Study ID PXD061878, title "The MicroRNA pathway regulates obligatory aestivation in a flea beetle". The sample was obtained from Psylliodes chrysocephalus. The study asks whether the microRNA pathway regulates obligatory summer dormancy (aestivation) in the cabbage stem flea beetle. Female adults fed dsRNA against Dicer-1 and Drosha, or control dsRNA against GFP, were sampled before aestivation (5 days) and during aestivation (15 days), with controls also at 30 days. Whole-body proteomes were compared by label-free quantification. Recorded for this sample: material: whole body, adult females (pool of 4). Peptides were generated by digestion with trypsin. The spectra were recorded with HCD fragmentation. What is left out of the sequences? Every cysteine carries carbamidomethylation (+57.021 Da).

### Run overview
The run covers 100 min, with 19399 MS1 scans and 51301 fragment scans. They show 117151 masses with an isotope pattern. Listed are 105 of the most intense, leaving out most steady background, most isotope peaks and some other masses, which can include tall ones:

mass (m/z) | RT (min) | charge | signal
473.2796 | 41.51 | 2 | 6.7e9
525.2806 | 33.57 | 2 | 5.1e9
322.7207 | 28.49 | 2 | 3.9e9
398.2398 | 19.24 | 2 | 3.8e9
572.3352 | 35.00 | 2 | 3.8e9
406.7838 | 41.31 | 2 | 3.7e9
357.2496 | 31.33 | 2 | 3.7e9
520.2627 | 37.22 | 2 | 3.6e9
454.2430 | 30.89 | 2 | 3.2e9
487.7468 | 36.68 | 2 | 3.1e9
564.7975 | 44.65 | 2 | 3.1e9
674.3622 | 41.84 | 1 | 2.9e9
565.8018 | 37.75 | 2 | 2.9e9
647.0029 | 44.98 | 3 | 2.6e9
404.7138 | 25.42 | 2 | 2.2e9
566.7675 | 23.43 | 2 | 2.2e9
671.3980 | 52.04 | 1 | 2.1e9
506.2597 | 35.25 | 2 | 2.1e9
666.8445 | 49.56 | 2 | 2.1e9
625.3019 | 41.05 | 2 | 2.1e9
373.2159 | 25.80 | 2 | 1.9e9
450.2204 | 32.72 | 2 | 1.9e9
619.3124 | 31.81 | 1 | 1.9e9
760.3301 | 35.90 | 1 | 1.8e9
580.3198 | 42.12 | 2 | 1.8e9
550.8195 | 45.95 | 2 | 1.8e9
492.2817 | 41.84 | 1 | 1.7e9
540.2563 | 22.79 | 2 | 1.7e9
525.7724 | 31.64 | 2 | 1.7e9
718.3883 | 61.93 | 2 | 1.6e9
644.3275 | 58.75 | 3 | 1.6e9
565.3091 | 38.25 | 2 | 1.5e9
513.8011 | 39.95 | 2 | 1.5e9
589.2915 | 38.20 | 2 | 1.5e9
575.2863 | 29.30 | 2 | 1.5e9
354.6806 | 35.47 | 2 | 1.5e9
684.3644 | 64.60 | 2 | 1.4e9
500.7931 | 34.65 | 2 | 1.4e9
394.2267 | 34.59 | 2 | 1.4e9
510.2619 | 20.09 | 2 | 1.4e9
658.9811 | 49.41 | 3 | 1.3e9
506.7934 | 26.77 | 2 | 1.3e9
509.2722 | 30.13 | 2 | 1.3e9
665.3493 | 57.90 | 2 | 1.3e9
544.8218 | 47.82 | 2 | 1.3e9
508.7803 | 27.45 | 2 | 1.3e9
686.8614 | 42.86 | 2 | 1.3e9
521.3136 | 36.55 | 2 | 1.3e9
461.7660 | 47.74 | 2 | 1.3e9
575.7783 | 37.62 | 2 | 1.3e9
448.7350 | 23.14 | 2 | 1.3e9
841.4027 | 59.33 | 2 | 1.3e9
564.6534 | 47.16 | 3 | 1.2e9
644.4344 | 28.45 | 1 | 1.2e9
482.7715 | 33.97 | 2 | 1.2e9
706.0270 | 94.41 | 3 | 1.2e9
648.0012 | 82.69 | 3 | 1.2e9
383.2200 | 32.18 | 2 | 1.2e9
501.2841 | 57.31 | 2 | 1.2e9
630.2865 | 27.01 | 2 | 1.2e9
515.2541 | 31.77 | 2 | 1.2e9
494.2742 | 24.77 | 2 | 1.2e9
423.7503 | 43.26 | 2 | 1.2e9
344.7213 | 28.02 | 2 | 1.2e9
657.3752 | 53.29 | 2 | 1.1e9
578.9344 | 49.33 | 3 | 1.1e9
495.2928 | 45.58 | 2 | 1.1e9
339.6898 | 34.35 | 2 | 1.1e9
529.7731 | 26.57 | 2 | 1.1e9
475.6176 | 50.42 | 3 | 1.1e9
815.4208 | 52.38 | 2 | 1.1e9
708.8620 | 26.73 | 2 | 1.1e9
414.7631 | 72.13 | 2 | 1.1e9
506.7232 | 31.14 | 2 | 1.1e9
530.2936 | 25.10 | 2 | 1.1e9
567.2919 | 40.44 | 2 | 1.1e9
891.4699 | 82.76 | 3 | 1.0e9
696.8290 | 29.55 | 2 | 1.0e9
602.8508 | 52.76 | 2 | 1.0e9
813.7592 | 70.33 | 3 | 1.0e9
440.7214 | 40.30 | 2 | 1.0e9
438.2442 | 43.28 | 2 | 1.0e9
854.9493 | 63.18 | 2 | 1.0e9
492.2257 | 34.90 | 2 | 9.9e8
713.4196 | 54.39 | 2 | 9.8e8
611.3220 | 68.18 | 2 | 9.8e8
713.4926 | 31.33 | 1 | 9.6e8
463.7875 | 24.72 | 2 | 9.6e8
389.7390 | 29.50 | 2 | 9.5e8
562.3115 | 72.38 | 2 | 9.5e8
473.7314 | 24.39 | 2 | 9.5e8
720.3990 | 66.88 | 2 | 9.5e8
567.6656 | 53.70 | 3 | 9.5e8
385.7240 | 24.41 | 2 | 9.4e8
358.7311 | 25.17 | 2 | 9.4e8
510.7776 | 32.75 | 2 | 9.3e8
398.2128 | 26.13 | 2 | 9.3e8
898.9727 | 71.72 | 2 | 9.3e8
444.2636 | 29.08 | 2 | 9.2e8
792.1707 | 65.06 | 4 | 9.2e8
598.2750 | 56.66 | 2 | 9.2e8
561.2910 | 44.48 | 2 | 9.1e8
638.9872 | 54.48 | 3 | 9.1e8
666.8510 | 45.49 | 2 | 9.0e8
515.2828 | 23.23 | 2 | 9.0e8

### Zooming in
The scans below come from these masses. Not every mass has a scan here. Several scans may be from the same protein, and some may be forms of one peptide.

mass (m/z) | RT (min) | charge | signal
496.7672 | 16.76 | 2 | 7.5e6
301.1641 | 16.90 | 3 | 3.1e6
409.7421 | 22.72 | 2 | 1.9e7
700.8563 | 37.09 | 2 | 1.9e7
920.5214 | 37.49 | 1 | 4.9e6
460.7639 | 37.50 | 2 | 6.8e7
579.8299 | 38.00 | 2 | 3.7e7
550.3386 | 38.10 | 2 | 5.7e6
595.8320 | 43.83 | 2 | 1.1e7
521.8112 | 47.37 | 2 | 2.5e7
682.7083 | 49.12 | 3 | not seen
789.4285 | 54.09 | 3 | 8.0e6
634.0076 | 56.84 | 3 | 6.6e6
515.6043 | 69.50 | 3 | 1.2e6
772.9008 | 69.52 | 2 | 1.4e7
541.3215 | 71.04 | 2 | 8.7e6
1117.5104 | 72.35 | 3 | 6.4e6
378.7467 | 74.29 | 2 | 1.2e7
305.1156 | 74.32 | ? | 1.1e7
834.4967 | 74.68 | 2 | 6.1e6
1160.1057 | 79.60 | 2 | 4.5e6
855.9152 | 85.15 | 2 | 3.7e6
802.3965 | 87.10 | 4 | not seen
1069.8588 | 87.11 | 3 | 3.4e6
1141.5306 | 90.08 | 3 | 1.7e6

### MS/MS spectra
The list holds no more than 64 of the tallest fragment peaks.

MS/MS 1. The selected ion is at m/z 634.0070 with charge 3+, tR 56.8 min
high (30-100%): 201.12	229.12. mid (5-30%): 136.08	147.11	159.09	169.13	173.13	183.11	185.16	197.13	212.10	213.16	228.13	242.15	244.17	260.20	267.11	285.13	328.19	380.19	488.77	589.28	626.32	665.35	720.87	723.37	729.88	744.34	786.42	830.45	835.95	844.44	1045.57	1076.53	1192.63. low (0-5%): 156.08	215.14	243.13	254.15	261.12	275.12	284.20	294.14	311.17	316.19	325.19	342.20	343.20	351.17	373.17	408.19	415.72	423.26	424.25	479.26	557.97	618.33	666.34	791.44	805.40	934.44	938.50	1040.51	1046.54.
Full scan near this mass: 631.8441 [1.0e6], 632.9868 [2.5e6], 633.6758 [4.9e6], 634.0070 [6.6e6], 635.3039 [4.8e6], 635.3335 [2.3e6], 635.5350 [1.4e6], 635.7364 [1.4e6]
Peak annotations: none
Putative peptide: no peptide assigned

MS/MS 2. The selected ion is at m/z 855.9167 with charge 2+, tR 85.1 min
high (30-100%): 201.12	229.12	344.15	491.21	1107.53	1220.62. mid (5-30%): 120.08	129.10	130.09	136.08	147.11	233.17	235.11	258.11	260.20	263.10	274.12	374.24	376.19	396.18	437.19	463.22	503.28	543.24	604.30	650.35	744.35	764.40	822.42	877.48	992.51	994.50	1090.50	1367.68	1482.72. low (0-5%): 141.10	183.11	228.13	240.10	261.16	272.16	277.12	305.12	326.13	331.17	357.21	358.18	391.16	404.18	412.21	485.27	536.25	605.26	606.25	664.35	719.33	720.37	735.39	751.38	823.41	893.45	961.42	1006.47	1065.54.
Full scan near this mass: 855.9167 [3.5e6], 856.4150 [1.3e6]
Peak annotations: 120.08 [Imm-F], 129.10 [y1-H2O], 130.09 [y1-NH3], 147.11 [y1], 201.12 [a2], 228.13 [internal-LN], 229.12 [b2], 233.17 [internal-FL-CO], 235.11 [internal-DF-CO], 260.20 [y2], 261.16 [internal-FL], 263.10 [internal-DF], 277.12 [internal-FE], 326.13 [b3-H2O], 344.15 [b3], 357.21 [y3-NH3], 374.24 [y3], 376.19 [internal-IDF], 391.16 [internal-NFE], 463.22 [a4], 485.27 [y4-H2O], 491.21 [b4], 503.28 [y4], 604.30 [b5], 650.35 [y5], 719.33 [b6], 764.40 [y6], 877.48 [y7], 992.51 [y8], 1090.50 [y9-NH3], 1107.53 [y9], 1220.62 [y10], 1367.68 [y11], 1482.72 [y12]
Putative peptide: DIDFLDDLNFENIK
Reliability: secure

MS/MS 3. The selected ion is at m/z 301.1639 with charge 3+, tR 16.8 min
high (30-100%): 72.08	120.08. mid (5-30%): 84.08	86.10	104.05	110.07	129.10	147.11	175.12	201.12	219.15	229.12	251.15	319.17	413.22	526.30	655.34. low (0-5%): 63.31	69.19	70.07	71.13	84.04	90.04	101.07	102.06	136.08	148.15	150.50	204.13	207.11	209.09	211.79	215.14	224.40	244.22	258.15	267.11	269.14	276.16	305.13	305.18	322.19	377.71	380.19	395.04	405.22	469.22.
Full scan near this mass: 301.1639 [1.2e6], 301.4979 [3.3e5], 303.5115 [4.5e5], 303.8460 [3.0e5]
Peak annotations: 72.08 [Imm-V], 84.04 [Imm-E-H2O], 84.08 [Imm-K-NH3], 86.10 [Imm-L/I], 102.06 [Imm-E], 110.07 [Imm-H], 120.08 [Imm-F], 129.10 [y1-H2O], 147.11 [y1], 201.12 [internal-VE-CO], 207.11 [y3^2], 219.15 [a2], 229.12 [internal-VE], 251.15 [internal-LH], 258.15 [y2-H2O], 276.16 [y2], 319.17 [y5-H2O^2], 377.71 [y6^2], 380.19 [internal-ELH], 413.22 [y3], 526.30 [y4], 655.34 [y5]
Putative peptide: FVELHEK
Reliability: secure

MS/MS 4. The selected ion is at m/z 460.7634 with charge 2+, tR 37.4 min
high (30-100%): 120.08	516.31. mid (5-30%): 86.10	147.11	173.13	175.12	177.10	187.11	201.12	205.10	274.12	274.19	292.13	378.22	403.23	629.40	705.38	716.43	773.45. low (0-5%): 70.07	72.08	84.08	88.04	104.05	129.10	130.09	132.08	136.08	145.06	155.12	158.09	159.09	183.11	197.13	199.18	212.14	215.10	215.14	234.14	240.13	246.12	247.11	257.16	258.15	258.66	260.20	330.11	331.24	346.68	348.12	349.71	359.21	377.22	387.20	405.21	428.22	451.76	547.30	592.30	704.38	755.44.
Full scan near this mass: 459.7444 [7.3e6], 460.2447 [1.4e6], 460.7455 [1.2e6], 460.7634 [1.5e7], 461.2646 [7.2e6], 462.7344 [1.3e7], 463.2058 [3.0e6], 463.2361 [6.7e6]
Peak annotations: 72.08 [Imm-V], 86.10 [Imm-L/I], 120.08 [Imm-F], 145.06 [internal-GS], 158.09 [y1-NH3], 173.13 [internal-SL-CO], 175.12 [y1], 177.10 [a2], 183.11 [internal-SL-H2O], 201.12 [internal-SL], 205.10 [b2], 240.13 [internal-GSL-H2O], 257.16 [y2-NH3], 258.15 [internal-GSL], 258.66 [y4^2], 274.12 [b3-H2O], 274.19 [y2], 292.13 [b3], 349.71 [y6-H2O^2], 377.22 [a4], 378.22 [y7-H2O^2], 387.20 [b4-H2O], 403.23 [y3], 405.21 [b4], 451.76 [prec-H2O^2], 516.31 [y4], 629.40 [y5], 716.43 [y6], 755.44 [y7-H2O], 773.45 [y7]
Putative peptide: FGSLIEVR
Reliability: secure

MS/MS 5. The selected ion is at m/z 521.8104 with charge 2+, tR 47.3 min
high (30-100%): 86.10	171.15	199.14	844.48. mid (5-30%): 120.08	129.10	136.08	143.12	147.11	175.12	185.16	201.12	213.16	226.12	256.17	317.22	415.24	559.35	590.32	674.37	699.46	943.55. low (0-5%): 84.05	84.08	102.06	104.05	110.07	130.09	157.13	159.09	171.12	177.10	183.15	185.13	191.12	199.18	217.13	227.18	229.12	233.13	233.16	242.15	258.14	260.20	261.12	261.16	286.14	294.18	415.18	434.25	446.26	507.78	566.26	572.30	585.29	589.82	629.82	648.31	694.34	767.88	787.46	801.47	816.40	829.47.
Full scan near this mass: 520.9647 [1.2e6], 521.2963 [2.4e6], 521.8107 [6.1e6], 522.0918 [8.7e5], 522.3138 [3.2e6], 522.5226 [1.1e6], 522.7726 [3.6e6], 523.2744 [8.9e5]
Peak annotations: 84.05 [Imm-E-H2O], 84.08 [Imm-K-NH3], 86.10 [Imm-L/I], 102.06 [Imm-E], 129.10 [y1-H2O], 130.09 [y1-NH3], 147.11 [y1], 171.15 [a2], 199.14 [b2], 201.12 [internal-ID-CO], 229.12 [internal-ID], 256.17 [b3], 260.20 [y2], 286.14 [internal-GID], 317.22 [y3], 415.18 [internal-DLEG], 446.26 [y4], 559.35 [y5], 674.37 [y6], 787.46 [y7], 844.48 [y8], 943.55 [y9]
Putative peptide: VVGIDLEGIK
Reliability: secure

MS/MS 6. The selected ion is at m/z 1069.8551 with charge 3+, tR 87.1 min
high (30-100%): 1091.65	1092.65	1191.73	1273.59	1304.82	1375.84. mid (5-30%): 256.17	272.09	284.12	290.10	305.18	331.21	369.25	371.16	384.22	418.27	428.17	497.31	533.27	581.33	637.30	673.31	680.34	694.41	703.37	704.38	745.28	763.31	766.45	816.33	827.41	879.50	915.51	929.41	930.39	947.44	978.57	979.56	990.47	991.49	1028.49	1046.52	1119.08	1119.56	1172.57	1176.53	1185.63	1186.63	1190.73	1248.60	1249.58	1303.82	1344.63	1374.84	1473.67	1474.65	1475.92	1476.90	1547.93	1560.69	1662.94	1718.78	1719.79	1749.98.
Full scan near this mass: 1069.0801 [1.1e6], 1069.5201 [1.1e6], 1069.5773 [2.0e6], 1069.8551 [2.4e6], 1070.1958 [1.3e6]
Peak annotations: 256.17 [b3], 284.12 [internal-PGE], 331.21 [y3], 369.25 [b4], 497.31 [b6], 533.27 [y5], 637.30 [y11^2], 680.34 [y6], 766.45 [b9-H2O], 827.41 [y7], 915.51 [b10], 990.47 [y8], 1176.53 [y10], 1273.59 [y11], 1344.63 [y12], 1473.67 [y13], 1560.69 [y14], 1718.78 [y16], 1719.79 [y16 M+1]
Putative peptide: ALALGASTVMMGSLLAGTSEAPGEYFFSDGVR picked at isotope +2
Reliability: secure

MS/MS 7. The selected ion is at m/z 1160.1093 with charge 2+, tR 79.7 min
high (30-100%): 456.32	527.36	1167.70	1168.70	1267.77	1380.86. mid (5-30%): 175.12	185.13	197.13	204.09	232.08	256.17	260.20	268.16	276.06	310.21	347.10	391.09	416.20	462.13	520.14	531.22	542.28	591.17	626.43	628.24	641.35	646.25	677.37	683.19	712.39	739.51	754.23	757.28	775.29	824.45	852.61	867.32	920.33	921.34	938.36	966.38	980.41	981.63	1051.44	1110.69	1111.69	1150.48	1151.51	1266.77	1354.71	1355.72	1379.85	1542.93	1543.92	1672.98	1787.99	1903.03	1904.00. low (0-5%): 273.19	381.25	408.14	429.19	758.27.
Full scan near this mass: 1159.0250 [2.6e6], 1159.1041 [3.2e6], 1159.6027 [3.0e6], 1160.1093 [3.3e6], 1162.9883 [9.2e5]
Peak annotations: 185.13 [b2], 197.13 [internal-PV], 232.08 [internal-AC], 256.17 [b3], 260.20 [y2], 268.16 [internal-VAP], 276.06 [internal-CD], 310.21 [internal-PVI], 347.10 [internal-ACD], 381.25 [internal-LVAP], 391.09 [internal-CDD], 408.14 [internal-DEY], 416.20 [b4], 456.32 [y4], 462.13 [internal-ACDD], 520.14 [internal-CDDE], 527.36 [y5], 531.22 [b5], 626.43 [y6], 628.24 [b6-H2O], 646.25 [b6], 739.51 [y7], 757.28 [b7-H2O], 775.29 [b7], 938.36 [b8], 981.63 [y9], 1051.44 [b9], 1167.70 [y11], 1168.70 [y11 M+1], 1266.77 [y12], 1267.77 [y12 M+1], 1379.85 [y13], 1380.86 [y13 M+1]
Putative peptide: ALACDDEYLVGEEILVAPVIK picked at isotope +2
Reliability: secure

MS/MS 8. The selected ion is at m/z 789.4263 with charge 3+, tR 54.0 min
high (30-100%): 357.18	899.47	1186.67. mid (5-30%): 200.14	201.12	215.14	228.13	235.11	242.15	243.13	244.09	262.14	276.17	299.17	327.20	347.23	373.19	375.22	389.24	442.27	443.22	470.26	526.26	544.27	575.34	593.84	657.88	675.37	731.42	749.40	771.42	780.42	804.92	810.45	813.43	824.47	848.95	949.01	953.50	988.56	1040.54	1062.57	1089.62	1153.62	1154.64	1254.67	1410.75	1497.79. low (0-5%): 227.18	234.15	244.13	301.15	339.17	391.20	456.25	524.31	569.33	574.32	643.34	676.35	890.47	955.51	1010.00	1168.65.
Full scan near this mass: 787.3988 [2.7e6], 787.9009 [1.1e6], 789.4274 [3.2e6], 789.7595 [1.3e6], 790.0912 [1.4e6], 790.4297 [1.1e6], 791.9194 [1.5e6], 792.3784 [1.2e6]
Peak annotations: 200.14 [internal-NL-CO], 201.12 [internal-VT], 215.14 [a2], 227.18 [internal-IL], 228.13 [internal-NL], 243.13 [b2], 244.09 [internal-EN], 301.15 [internal-TAQ], 327.20 [internal-NLV], 339.17 [b3-H2O], 357.18 [b3], 389.24 [y3], 442.27 [a4], 456.25 [internal-ENLV], 470.26 [b4], 569.33 [b5], 749.40 [y14^2], 804.92 [y15-NH3^2], 813.43 [y15^2], 824.47 [y7], 848.95 [y16^2], 890.47 [y17-H2O^2], 899.47 [y17^2], 949.01 [y18^2], 953.50 [y8], 1040.54 [y9], 1062.57 [y20^2], 1153.62 [y10], 1254.67 [y11], 1410.75 [y13], 1497.79 [y14]
Putative peptide: LENLVTAQSGVTLSEANHILEK
Reliability: secure
Likely co-fragmented peptide: DFKPTSLLTAQLDK (2+, m/z 788.93): 262.14 [y2], 375.22 [y3], 391.20 [b3], 574.32 [y5], 675.37 [y6], 1186.67 [y11]

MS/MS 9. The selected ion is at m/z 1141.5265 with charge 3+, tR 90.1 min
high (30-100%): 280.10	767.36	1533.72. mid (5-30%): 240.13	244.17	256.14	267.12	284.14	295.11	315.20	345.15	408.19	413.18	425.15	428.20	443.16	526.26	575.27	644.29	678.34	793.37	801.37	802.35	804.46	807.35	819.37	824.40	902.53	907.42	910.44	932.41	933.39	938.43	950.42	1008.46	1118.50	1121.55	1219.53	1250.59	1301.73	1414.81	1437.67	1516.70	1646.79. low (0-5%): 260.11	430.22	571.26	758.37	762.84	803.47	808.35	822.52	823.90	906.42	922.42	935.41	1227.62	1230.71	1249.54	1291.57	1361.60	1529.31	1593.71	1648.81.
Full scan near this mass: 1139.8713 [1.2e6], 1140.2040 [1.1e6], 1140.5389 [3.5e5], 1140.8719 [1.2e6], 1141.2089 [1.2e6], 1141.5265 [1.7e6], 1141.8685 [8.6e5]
Peak annotations: 244.17 [y2], 260.11 [internal-MQ], 315.20 [y3], 413.18 [internal-PWE], 428.20 [internal-PAMQ], 430.22 [y4], 526.26 [internal-LPWE], 571.26 [b5], 575.27 [internal-PAMQF], 678.34 [y6], 758.37 [y13-H2O^2], 767.36 [y13^2], 793.37 [y7], 801.37 [b7-H2O], 802.35 [b7-NH3], 819.37 [b7], 823.90 [y14^2], 824.40 [y14^2 M+1], 907.42 [y8], 922.42 [a8], 932.41 [b8-H2O], 933.39 [b8-NH3], 950.42 [b8], 1008.46 [y9], 1118.50 [b10], 1121.55 [y10], 1249.54 [b11], 1250.59 [y11], 1516.70 [y13-NH3], 1533.72 [y13], 1593.71 [b14-H2O], 1646.79 [y14]
Putative peptide: WAQANTFMPAMQFSYLPWEITNDTFDAPK picked at isotope +2
Reliability: probable
Other possibilities: WAQANTFMPAMQ[+0.9840]FSYLPWEITNDTFDAPK picked at isotope +1 (outside chance)
Deamidation and a 13C precursor both add about 1 Da.

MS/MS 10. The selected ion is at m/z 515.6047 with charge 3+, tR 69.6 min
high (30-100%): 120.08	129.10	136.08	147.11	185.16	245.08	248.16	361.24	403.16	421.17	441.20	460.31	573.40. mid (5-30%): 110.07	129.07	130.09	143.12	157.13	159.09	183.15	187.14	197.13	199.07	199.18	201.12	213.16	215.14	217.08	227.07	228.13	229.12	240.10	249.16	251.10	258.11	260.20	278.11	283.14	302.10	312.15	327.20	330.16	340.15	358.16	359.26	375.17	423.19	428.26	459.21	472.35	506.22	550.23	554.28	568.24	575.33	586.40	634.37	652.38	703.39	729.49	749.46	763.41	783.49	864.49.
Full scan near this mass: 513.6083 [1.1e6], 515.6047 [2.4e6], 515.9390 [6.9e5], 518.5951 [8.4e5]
Peak annotations: 120.08 [Imm-F], 129.10 [y1-H2O], 130.09 [y1-NH3], 136.08 [Imm-Y], 147.11 [y1], 240.10 [b2-H2O], 258.11 [b2], 260.20 [y2], 327.20 [internal-NIV], 359.26 [y3], 403.16 [b3-H2O], 421.17 [b3], 472.35 [y4], 506.22 [internal-LDYN], 550.23 [b4-H2O], 568.24 [b4], 586.40 [y5], 749.46 [y6], 864.49 [y7]
Putative peptide: EQYFLDYNIVLK
Reliability: secure

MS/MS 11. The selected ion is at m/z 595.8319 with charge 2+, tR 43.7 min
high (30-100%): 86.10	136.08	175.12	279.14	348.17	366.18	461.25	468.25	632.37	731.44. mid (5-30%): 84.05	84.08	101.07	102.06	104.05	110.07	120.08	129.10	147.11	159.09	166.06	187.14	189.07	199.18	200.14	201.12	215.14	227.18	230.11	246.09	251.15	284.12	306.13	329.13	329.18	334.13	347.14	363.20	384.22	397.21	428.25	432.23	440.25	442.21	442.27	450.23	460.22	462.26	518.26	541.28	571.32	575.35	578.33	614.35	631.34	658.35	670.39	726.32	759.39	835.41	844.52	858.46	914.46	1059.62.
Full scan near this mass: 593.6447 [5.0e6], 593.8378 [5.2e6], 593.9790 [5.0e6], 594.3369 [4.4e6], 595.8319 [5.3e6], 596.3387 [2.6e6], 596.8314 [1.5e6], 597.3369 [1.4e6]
Peak annotations: 86.10 [Imm-L/I], 104.05 [Imm-M], 175.12 [y1], 189.07 [b2], 246.09 [b3], 329.13 [b4-H2O], 347.14 [b4], 363.20 [y3], 432.23 [a5], 442.21 [b5-H2O], 460.22 [b5], 462.26 [y4], 541.28 [b6-H2O], 575.35 [y5], 632.37 [y6], 731.44 [y7], 844.52 [y8], 1059.62 [y11]
Putative peptide: MGGTLVGIVTSR
Reliability: secure

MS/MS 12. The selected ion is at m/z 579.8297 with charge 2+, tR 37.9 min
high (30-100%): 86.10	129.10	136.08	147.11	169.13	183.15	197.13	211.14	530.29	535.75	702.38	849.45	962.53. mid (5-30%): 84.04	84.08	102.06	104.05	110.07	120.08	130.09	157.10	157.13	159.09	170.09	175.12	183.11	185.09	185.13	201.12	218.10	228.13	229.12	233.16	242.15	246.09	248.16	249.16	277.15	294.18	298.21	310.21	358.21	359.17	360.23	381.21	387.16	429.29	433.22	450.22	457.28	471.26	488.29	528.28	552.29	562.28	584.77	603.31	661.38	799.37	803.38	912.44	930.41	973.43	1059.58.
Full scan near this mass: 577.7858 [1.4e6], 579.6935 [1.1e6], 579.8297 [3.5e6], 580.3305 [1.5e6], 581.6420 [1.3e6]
Peak annotations: 84.04 [Imm-Q-NH3], 84.08 [Imm-K-NH3], 86.10 [Imm-L/I], 120.08 [Imm-F], 129.10 [y1-H2O], 130.09 [y1-NH3], 147.11 [y1], 169.13 [a2], 183.15 [internal-PL-CO], 197.13 [b2], 211.14 [internal-PL], 310.21 [b3], 358.21 [internal-PLF], 360.23 [y3], 429.29 [a4], 457.28 [b4], 471.26 [y4-NH3], 488.29 [y4], 530.29 [y9^2], 603.31 [y5], 702.38 [y6], 849.45 [y7], 962.53 [y8], 1059.58 [y9]
Putative peptide: VPLFVDQNVK
Reliability: secure

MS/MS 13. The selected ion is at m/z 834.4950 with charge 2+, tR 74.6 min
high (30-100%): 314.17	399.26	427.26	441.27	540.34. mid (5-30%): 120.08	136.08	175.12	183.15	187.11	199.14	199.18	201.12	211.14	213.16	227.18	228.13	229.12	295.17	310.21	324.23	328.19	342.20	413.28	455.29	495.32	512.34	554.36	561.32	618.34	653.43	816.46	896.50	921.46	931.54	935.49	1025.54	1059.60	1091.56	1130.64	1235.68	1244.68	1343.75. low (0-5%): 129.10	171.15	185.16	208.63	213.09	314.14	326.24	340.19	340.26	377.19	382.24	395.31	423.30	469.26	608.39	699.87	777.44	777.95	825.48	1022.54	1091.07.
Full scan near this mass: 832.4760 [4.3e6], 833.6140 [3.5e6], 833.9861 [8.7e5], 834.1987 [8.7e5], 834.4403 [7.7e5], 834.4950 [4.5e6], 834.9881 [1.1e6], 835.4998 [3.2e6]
Peak annotations: 175.12 [y1], 183.15 [a2], 211.14 [b2], 324.23 [b3], 377.19 [y3], 423.30 [b4], 561.32 [y5], 777.44 [y15^2], 825.48 [prec-NH3^2], 931.54 [y9], 1059.60 [y10], 1130.64 [y11], 1244.68 [y12], 1343.75 [y13]
Putative peptide: LPIVNAQGSLIALMAR picked at isotope +1
Reliability: probable

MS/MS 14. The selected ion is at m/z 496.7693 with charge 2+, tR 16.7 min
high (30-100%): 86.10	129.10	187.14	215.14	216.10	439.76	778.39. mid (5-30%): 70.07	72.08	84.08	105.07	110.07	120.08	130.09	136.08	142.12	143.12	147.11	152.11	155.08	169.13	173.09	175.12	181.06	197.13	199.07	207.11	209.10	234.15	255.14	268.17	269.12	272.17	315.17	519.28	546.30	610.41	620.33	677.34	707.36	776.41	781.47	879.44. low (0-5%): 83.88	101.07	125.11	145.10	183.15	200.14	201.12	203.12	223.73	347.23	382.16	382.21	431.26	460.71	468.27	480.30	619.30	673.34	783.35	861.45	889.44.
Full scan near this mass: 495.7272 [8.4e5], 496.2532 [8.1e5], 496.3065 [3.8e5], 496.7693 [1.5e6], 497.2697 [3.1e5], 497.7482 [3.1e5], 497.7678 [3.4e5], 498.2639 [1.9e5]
Peak annotations: 84.08 [Imm-K-NH3], 86.10 [Imm-L/I], 129.10 [y1-H2O], 130.09 [y1-NH3], 145.10 [internal-TA-CO], 147.11 [y1], 155.08 [internal-TA-H2O], 173.09 [internal-TA], 187.14 [a2], 197.13 [b2-H2O], 201.12 [internal-IS], 215.14 [b2], 234.15 [y2], 268.17 [b3-H2O], 347.23 [y3], 519.28 [y5], 620.33 [y6], 707.36 [y7], 778.39 [y8], 879.44 [y9]
Putative peptide: LTASTGN[+0.9840]ISK
Reliability: secure

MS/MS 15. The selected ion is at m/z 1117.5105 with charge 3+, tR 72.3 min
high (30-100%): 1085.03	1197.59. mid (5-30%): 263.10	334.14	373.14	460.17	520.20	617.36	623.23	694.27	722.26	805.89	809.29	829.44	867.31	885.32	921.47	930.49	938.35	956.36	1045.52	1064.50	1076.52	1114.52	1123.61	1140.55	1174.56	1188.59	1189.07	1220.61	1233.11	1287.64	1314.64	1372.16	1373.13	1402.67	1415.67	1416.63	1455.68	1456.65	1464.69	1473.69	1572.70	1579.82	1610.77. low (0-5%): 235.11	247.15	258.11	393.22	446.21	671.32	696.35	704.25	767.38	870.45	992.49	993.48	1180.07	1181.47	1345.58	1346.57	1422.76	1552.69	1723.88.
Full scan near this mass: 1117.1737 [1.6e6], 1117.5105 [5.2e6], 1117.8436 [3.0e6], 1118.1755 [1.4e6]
Peak annotations: 235.11 [a2], 258.11 [internal-AGE], 263.10 [b2], 334.14 [b3], 373.14 [internal-DAGE], 446.21 [internal-PSNF], 520.20 [b5], 617.36 [y5], 671.32 [internal-PQPSNF], 694.27 [a7], 696.35 [internal-PSNFIH], 704.25 [b7-H2O], 722.26 [b7], 805.89 [y14^2], 829.44 [y7], 867.31 [b8-H2O], 885.32 [b8], 930.49 [y8], 938.35 [b9-H2O], 956.36 [b9], 1045.52 [y9], 1076.52 [y19-NH3^2], 1085.03 [y19^2], 1140.55 [y20-NH3^2], 1174.56 [y10], 1181.47 [b11], 1188.59 [y21-H2O^2], 1189.07 [y21-NH3^2], 1197.59 [y21^2], 1233.11 [y22^2], 1287.64 [y11], 1314.64 [y23^2], 1372.16 [y24^2], 1402.67 [y12], 1415.67 [y25^2], 1610.77 [y14]
Putative peptide: FDAGESDYAPQPSNFIHADIEDTPDILSER picked at isotope +1
Reliability: secure

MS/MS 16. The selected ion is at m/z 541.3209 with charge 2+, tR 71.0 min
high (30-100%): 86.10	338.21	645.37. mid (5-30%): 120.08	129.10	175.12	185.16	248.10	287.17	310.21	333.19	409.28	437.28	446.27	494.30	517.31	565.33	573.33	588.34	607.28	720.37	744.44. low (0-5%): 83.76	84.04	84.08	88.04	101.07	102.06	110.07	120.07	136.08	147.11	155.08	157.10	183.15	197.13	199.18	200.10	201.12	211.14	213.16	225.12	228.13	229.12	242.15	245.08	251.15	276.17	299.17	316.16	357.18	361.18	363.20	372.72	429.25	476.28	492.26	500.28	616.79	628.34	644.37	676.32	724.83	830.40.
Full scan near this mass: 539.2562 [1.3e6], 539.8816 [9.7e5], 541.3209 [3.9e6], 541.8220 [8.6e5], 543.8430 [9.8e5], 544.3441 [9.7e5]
Peak annotations: 84.04 [a1], 86.10 [Imm-L/I], 101.07 [Imm-Q], 129.10 [internal-VG-CO], 157.10 [internal-VG], 175.12 [y1], 185.16 [internal-IV-CO], 197.13 [a2], 200.10 [internal-GAA], 213.16 [internal-IV], 225.12 [b2], 228.13 [internal-VGA], 242.15 [internal-ALG], 276.17 [y2], 299.17 [internal-VGAA], 310.21 [a3], 316.16 [y3-NH3], 333.19 [y3], 338.21 [b3], 372.72 [y8^2], 409.28 [a4], 437.28 [b4], 446.27 [y4], 476.28 [b5-H2O], 494.30 [b5], 500.28 [y5-NH3], 517.31 [y5], 565.33 [b6], 588.34 [y6], 628.34 [y7-NH3], 645.37 [y7], 744.44 [y8]
Putative peptide: [-17.0265]-QLIVGAALGTR
Reliability: secure

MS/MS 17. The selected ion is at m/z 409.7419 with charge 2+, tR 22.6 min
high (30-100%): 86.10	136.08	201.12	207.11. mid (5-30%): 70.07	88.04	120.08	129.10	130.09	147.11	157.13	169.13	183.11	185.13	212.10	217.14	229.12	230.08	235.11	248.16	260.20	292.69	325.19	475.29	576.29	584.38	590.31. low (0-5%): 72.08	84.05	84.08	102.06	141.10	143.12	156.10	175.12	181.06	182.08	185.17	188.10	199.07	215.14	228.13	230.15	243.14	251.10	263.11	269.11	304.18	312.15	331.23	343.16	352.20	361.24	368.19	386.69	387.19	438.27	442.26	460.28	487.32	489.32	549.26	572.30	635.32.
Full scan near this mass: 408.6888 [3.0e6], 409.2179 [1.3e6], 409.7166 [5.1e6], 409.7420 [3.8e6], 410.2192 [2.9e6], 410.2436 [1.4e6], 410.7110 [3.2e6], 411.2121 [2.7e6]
Peak annotations: 70.07 [Imm-P], 84.08 [Imm-K-NH3], 86.10 [Imm-L/I], 129.10 [y1-H2O], 130.09 [y1-NH3], 136.08 [Imm-Y], 147.11 [y1], 207.11 [a2], 212.10 [internal-PN], 228.13 [internal-NI], 235.11 [b2], 260.20 [y2], 292.69 [y5^2], 325.19 [internal-PNI], 438.27 [internal-PNII], 487.32 [y4], 584.38 [y5]
Putative peptide: YAPNIIK
Reliability: uncertain

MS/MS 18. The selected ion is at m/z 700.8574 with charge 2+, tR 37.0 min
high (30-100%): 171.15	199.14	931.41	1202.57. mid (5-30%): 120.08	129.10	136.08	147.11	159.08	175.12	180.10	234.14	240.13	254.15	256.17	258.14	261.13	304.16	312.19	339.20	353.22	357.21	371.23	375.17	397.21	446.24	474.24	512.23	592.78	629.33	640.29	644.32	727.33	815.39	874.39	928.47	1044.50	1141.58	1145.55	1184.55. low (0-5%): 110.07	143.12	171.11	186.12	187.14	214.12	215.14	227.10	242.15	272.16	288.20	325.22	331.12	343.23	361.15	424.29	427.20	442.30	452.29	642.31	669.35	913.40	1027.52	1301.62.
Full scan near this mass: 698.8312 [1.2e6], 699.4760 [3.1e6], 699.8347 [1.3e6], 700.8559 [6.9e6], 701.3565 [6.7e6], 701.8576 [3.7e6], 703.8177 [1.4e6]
Peak annotations: 120.08 [Imm-F], 129.10 [y1-H2O], 136.08 [Imm-Y], 143.12 [internal-LG-CO], 147.11 [y1], 159.08 [internal-GT], 171.11 [internal-LG], 171.15 [a2], 187.14 [internal-TL-CO], 199.14 [b2], 215.14 [internal-TL], 234.14 [y2], 240.13 [internal-VGT-H2O], 254.15 [internal-GTL-H2O], 256.17 [b3], 258.14 [internal-VGT], 272.16 [internal-GTL], 331.12 [internal-SQD], 339.20 [b4-H2O], 357.21 [b4], 371.23 [internal-VGTL], 397.21 [y3], 452.29 [b5-H2O], 512.23 [y4], 592.78 [y11-H2O^2], 640.29 [y5], 642.31 [y12-H2O^2], 727.33 [y6], 874.39 [y7], 913.40 [y8-H2O], 931.41 [y8], 1044.50 [y9], 1145.55 [y10], 1184.55 [y11-H2O], 1202.57 [y11], 1301.62 [y12]
Putative peptide: VVGTLGFSQDYSK
Reliability: secure
Likely co-fragmented peptide: IM[+15.9949]NVIGEPIDER (2+, m/z 701.36): 175.12 [y1], 261.13 [b2], 304.16 [y2], 375.17 [b3], 474.24 [b4], 629.33 [y5], 815.39 [y7], 928.47 [y8], 1141.58 [y10]

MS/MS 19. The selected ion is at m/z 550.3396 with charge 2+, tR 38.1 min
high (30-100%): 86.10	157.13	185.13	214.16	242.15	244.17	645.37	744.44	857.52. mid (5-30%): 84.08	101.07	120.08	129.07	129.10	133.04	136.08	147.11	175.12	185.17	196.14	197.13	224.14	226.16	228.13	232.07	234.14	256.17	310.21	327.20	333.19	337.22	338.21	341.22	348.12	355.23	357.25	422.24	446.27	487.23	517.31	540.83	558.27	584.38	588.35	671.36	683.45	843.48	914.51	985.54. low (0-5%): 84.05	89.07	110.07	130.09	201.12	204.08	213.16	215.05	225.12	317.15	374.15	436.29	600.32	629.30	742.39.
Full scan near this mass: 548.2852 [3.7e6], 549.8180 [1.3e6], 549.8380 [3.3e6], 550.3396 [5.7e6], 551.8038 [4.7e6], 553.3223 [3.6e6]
Peak annotations: 84.05 [Imm-Q-NH3], 86.10 [Imm-L/I], 101.07 [a1], 129.07 [internal-GA], 157.13 [internal-AL-CO], 175.12 [y1], 185.13 [internal-AL], 185.17 [internal-IV-CO], 213.16 [internal-IV], 214.16 [a2], 224.14 [b2-H2O], 225.12 [b2-NH3], 228.13 [internal-VGA], 242.15 [b2], 256.17 [internal-AAL], 333.19 [y3], 337.22 [b3-H2O], 338.21 [b3-NH3], 341.22 [internal-IVGA], 355.23 [b3], 436.29 [b4-H2O], 446.27 [y4], 517.31 [y5], 540.83 [prec-H2O^2], 588.35 [y6], 645.37 [y7], 744.44 [y8], 857.52 [y9]
Putative peptide: QLIVGAALGTR picked at isotope +1
Reliability: secure

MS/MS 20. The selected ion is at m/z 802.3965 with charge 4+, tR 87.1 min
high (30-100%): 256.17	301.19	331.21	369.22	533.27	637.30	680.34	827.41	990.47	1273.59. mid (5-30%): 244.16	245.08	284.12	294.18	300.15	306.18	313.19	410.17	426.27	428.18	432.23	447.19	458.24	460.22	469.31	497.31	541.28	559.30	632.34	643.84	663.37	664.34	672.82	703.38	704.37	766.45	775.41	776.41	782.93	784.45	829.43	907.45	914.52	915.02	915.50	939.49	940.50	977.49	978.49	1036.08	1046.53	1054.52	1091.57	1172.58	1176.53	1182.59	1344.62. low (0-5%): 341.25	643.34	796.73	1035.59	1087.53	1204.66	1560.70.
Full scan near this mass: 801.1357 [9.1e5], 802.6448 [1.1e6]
Peak annotations: 256.17 [b3], 284.12 [internal-PGE], 313.19 [internal-ALGA], 331.21 [y3], 426.27 [b5], 469.31 [a6], 497.31 [b6], 533.27 [y5], 637.30 [y11^2], 672.82 [y12^2], 680.34 [y6], 766.45 [b9-H2O], 784.45 [b9], 827.41 [y7], 915.50 [b10], 990.47 [y8], 1046.53 [b11], 1172.58 [b13-H2O], 1176.53 [y10], 1273.59 [y11], 1344.62 [y12], 1560.70 [y14]
Putative peptide: ALALGASTVMMGSLLAGTSEAPGEYFFSDGVR picked at isotope +1
Reliability: probable

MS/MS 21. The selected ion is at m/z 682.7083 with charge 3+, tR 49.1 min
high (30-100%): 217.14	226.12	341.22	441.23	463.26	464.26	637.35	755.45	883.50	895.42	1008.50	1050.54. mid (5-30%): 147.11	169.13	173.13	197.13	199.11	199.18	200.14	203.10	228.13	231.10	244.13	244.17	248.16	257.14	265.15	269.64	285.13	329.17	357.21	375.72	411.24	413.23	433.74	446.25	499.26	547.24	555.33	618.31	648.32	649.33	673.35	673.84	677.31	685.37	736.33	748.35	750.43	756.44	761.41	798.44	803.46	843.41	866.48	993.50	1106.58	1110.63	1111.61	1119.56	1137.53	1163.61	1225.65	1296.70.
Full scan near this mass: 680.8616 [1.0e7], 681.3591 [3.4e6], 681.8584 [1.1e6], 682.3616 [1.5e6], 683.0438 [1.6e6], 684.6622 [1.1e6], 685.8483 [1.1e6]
Peak annotations: 147.11 [y1], 228.13 [internal-GGI], 248.16 [y2], 257.14 [a2], 269.64 [b5^2], 285.13 [b2], 375.72 [b7^2], 411.24 [b8^2], 413.23 [a4], 433.74 [y8-NH3^2], 441.23 [b4], 555.33 [y5], 637.35 [b6], 750.43 [b7], 755.45 [y7], 803.46 [y16^2], 866.48 [y8-NH3], 883.50 [y8], 993.50 [b10], 1050.54 [b11], 1110.63 [y11], 1163.61 [b12], 1225.65 [y12], 1296.70 [y13]
Putative peptide: HFGVPVIADGGIQSIGHITK
Reliability: secure

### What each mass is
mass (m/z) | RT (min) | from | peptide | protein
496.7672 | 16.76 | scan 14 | LTASTGN[+0.9840]ISK | Glycoside hydrolase family 31 (A0A9P0CPN3)
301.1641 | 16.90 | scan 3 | FVELHEK | Glycoside hydrolase family 31 (A0A9P0CPN3)
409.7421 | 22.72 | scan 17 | YAPNIIK (only a guess) | Glycoside hydrolase family 31 (A0A9P0CPN3), if the peptide is right
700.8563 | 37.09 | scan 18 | VVGTLGFSQDYSK | Glycoside hydrolase family 31 (A0A9P0CPN3)
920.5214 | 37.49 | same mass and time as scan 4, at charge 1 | FGSLIEVR | Glycoside hydrolase family 31 (A0A9P0CPN3)
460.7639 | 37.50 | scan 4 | FGSLIEVR | Glycoside hydrolase family 31 (A0A9P0CPN3)
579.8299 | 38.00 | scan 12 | VPLFVDQNVK | Glycoside hydrolase family 31 (A0A9P0CPN3)
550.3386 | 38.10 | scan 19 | QLIVGAALGTR picked at isotope +1 | Inosine-5'-monophosphate dehydrogenase (A0A9P0CPT9)
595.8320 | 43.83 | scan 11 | MGGTLVGIVTSR | Inosine-5'-monophosphate dehydrogenase (A0A9P0CPT9)
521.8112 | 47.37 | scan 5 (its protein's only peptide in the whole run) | VVGIDLEGIK | Uncharacterized protein (A0A9P0CTN0) (rests on one peptide)
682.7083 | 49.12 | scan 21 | HFGVPVIADGGIQSIGHITK | Inosine-5'-monophosphate dehydrogenase (A0A9P0CPT9)
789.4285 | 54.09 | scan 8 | LENLVTAQSGVTLSEANHILEK | Inosine-5'-monophosphate dehydrogenase (A0A9P0CPT9)
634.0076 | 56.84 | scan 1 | no label | -
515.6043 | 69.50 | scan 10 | EQYFLDYNIVLK | Glycoside hydrolase family 31 (A0A9P0CPN3)
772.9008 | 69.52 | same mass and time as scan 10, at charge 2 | EQYFLDYNIVLK | Glycoside hydrolase family 31 (A0A9P0CPN3)
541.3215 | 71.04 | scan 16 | [-17.0265]-QLIVGAALGTR | Inosine-5'-monophosphate dehydrogenase (A0A9P0CPT9)
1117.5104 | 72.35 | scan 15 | FDAGESDYAPQPSNFIHADIEDTPDILSER picked at isotope +1 | Glycoside hydrolase family 31 (A0A9P0CPN3)
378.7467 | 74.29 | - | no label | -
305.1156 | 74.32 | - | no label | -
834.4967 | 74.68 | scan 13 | LPIVNAQGSLIALMAR picked at isotope +1 | Inosine-5'-monophosphate dehydrogenase (A0A9P0CPT9)
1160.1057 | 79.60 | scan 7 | ALACDDEYLVGEEILVAPVIK picked at isotope +2 | Glycoside hydrolase family 31 (A0A9P0CPN3)
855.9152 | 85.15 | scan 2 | DIDFLDDLNFENIK | Inosine-5'-monophosphate dehydrogenase (A0A9P0CPT9)
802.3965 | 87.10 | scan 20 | ALALGASTVMMGSLLAGTSEAPGEYFFSDGVR picked at isotope +1 | Inosine-5'-monophosphate dehydrogenase (A0A9P0CPT9)
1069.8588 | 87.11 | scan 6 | ALALGASTVMMGSLLAGTSEAPGEYFFSDGVR picked at isotope +2 | Inosine-5'-monophosphate dehydrogenase (A0A9P0CPT9)
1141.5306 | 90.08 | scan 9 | WAQANTFMPAMQFSYLPWEITNDTFDAPK picked at isotope +2 | Glycoside hydrolase family 31 (A0A9P0CPN3)

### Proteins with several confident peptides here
- Scans 2, 6, 8, 11, 13, 16, 19, 20 and 21: 7 peptides of Inosine-5'-monophosphate dehydrogenase (PSYICH_LOCUS4402, A0A9P0CPT9). These scans cover residues 166-191, 199-220, 226-241, 260-270 and 373-424 of its 535 residues.
- Scans 3, 4, 7, 9, 10, 12, 14, 15 and 18: 9 peptides of Glycoside hydrolase family 31 (PSYICH_LOCUS4516, A0A9P0CPN3). These scans cover residues 44-66, 170-179, 198-209, 385-414, 422-429, 497-525, 530-536 and 569-589 of its 636 residues. Scan 17 may belong here too.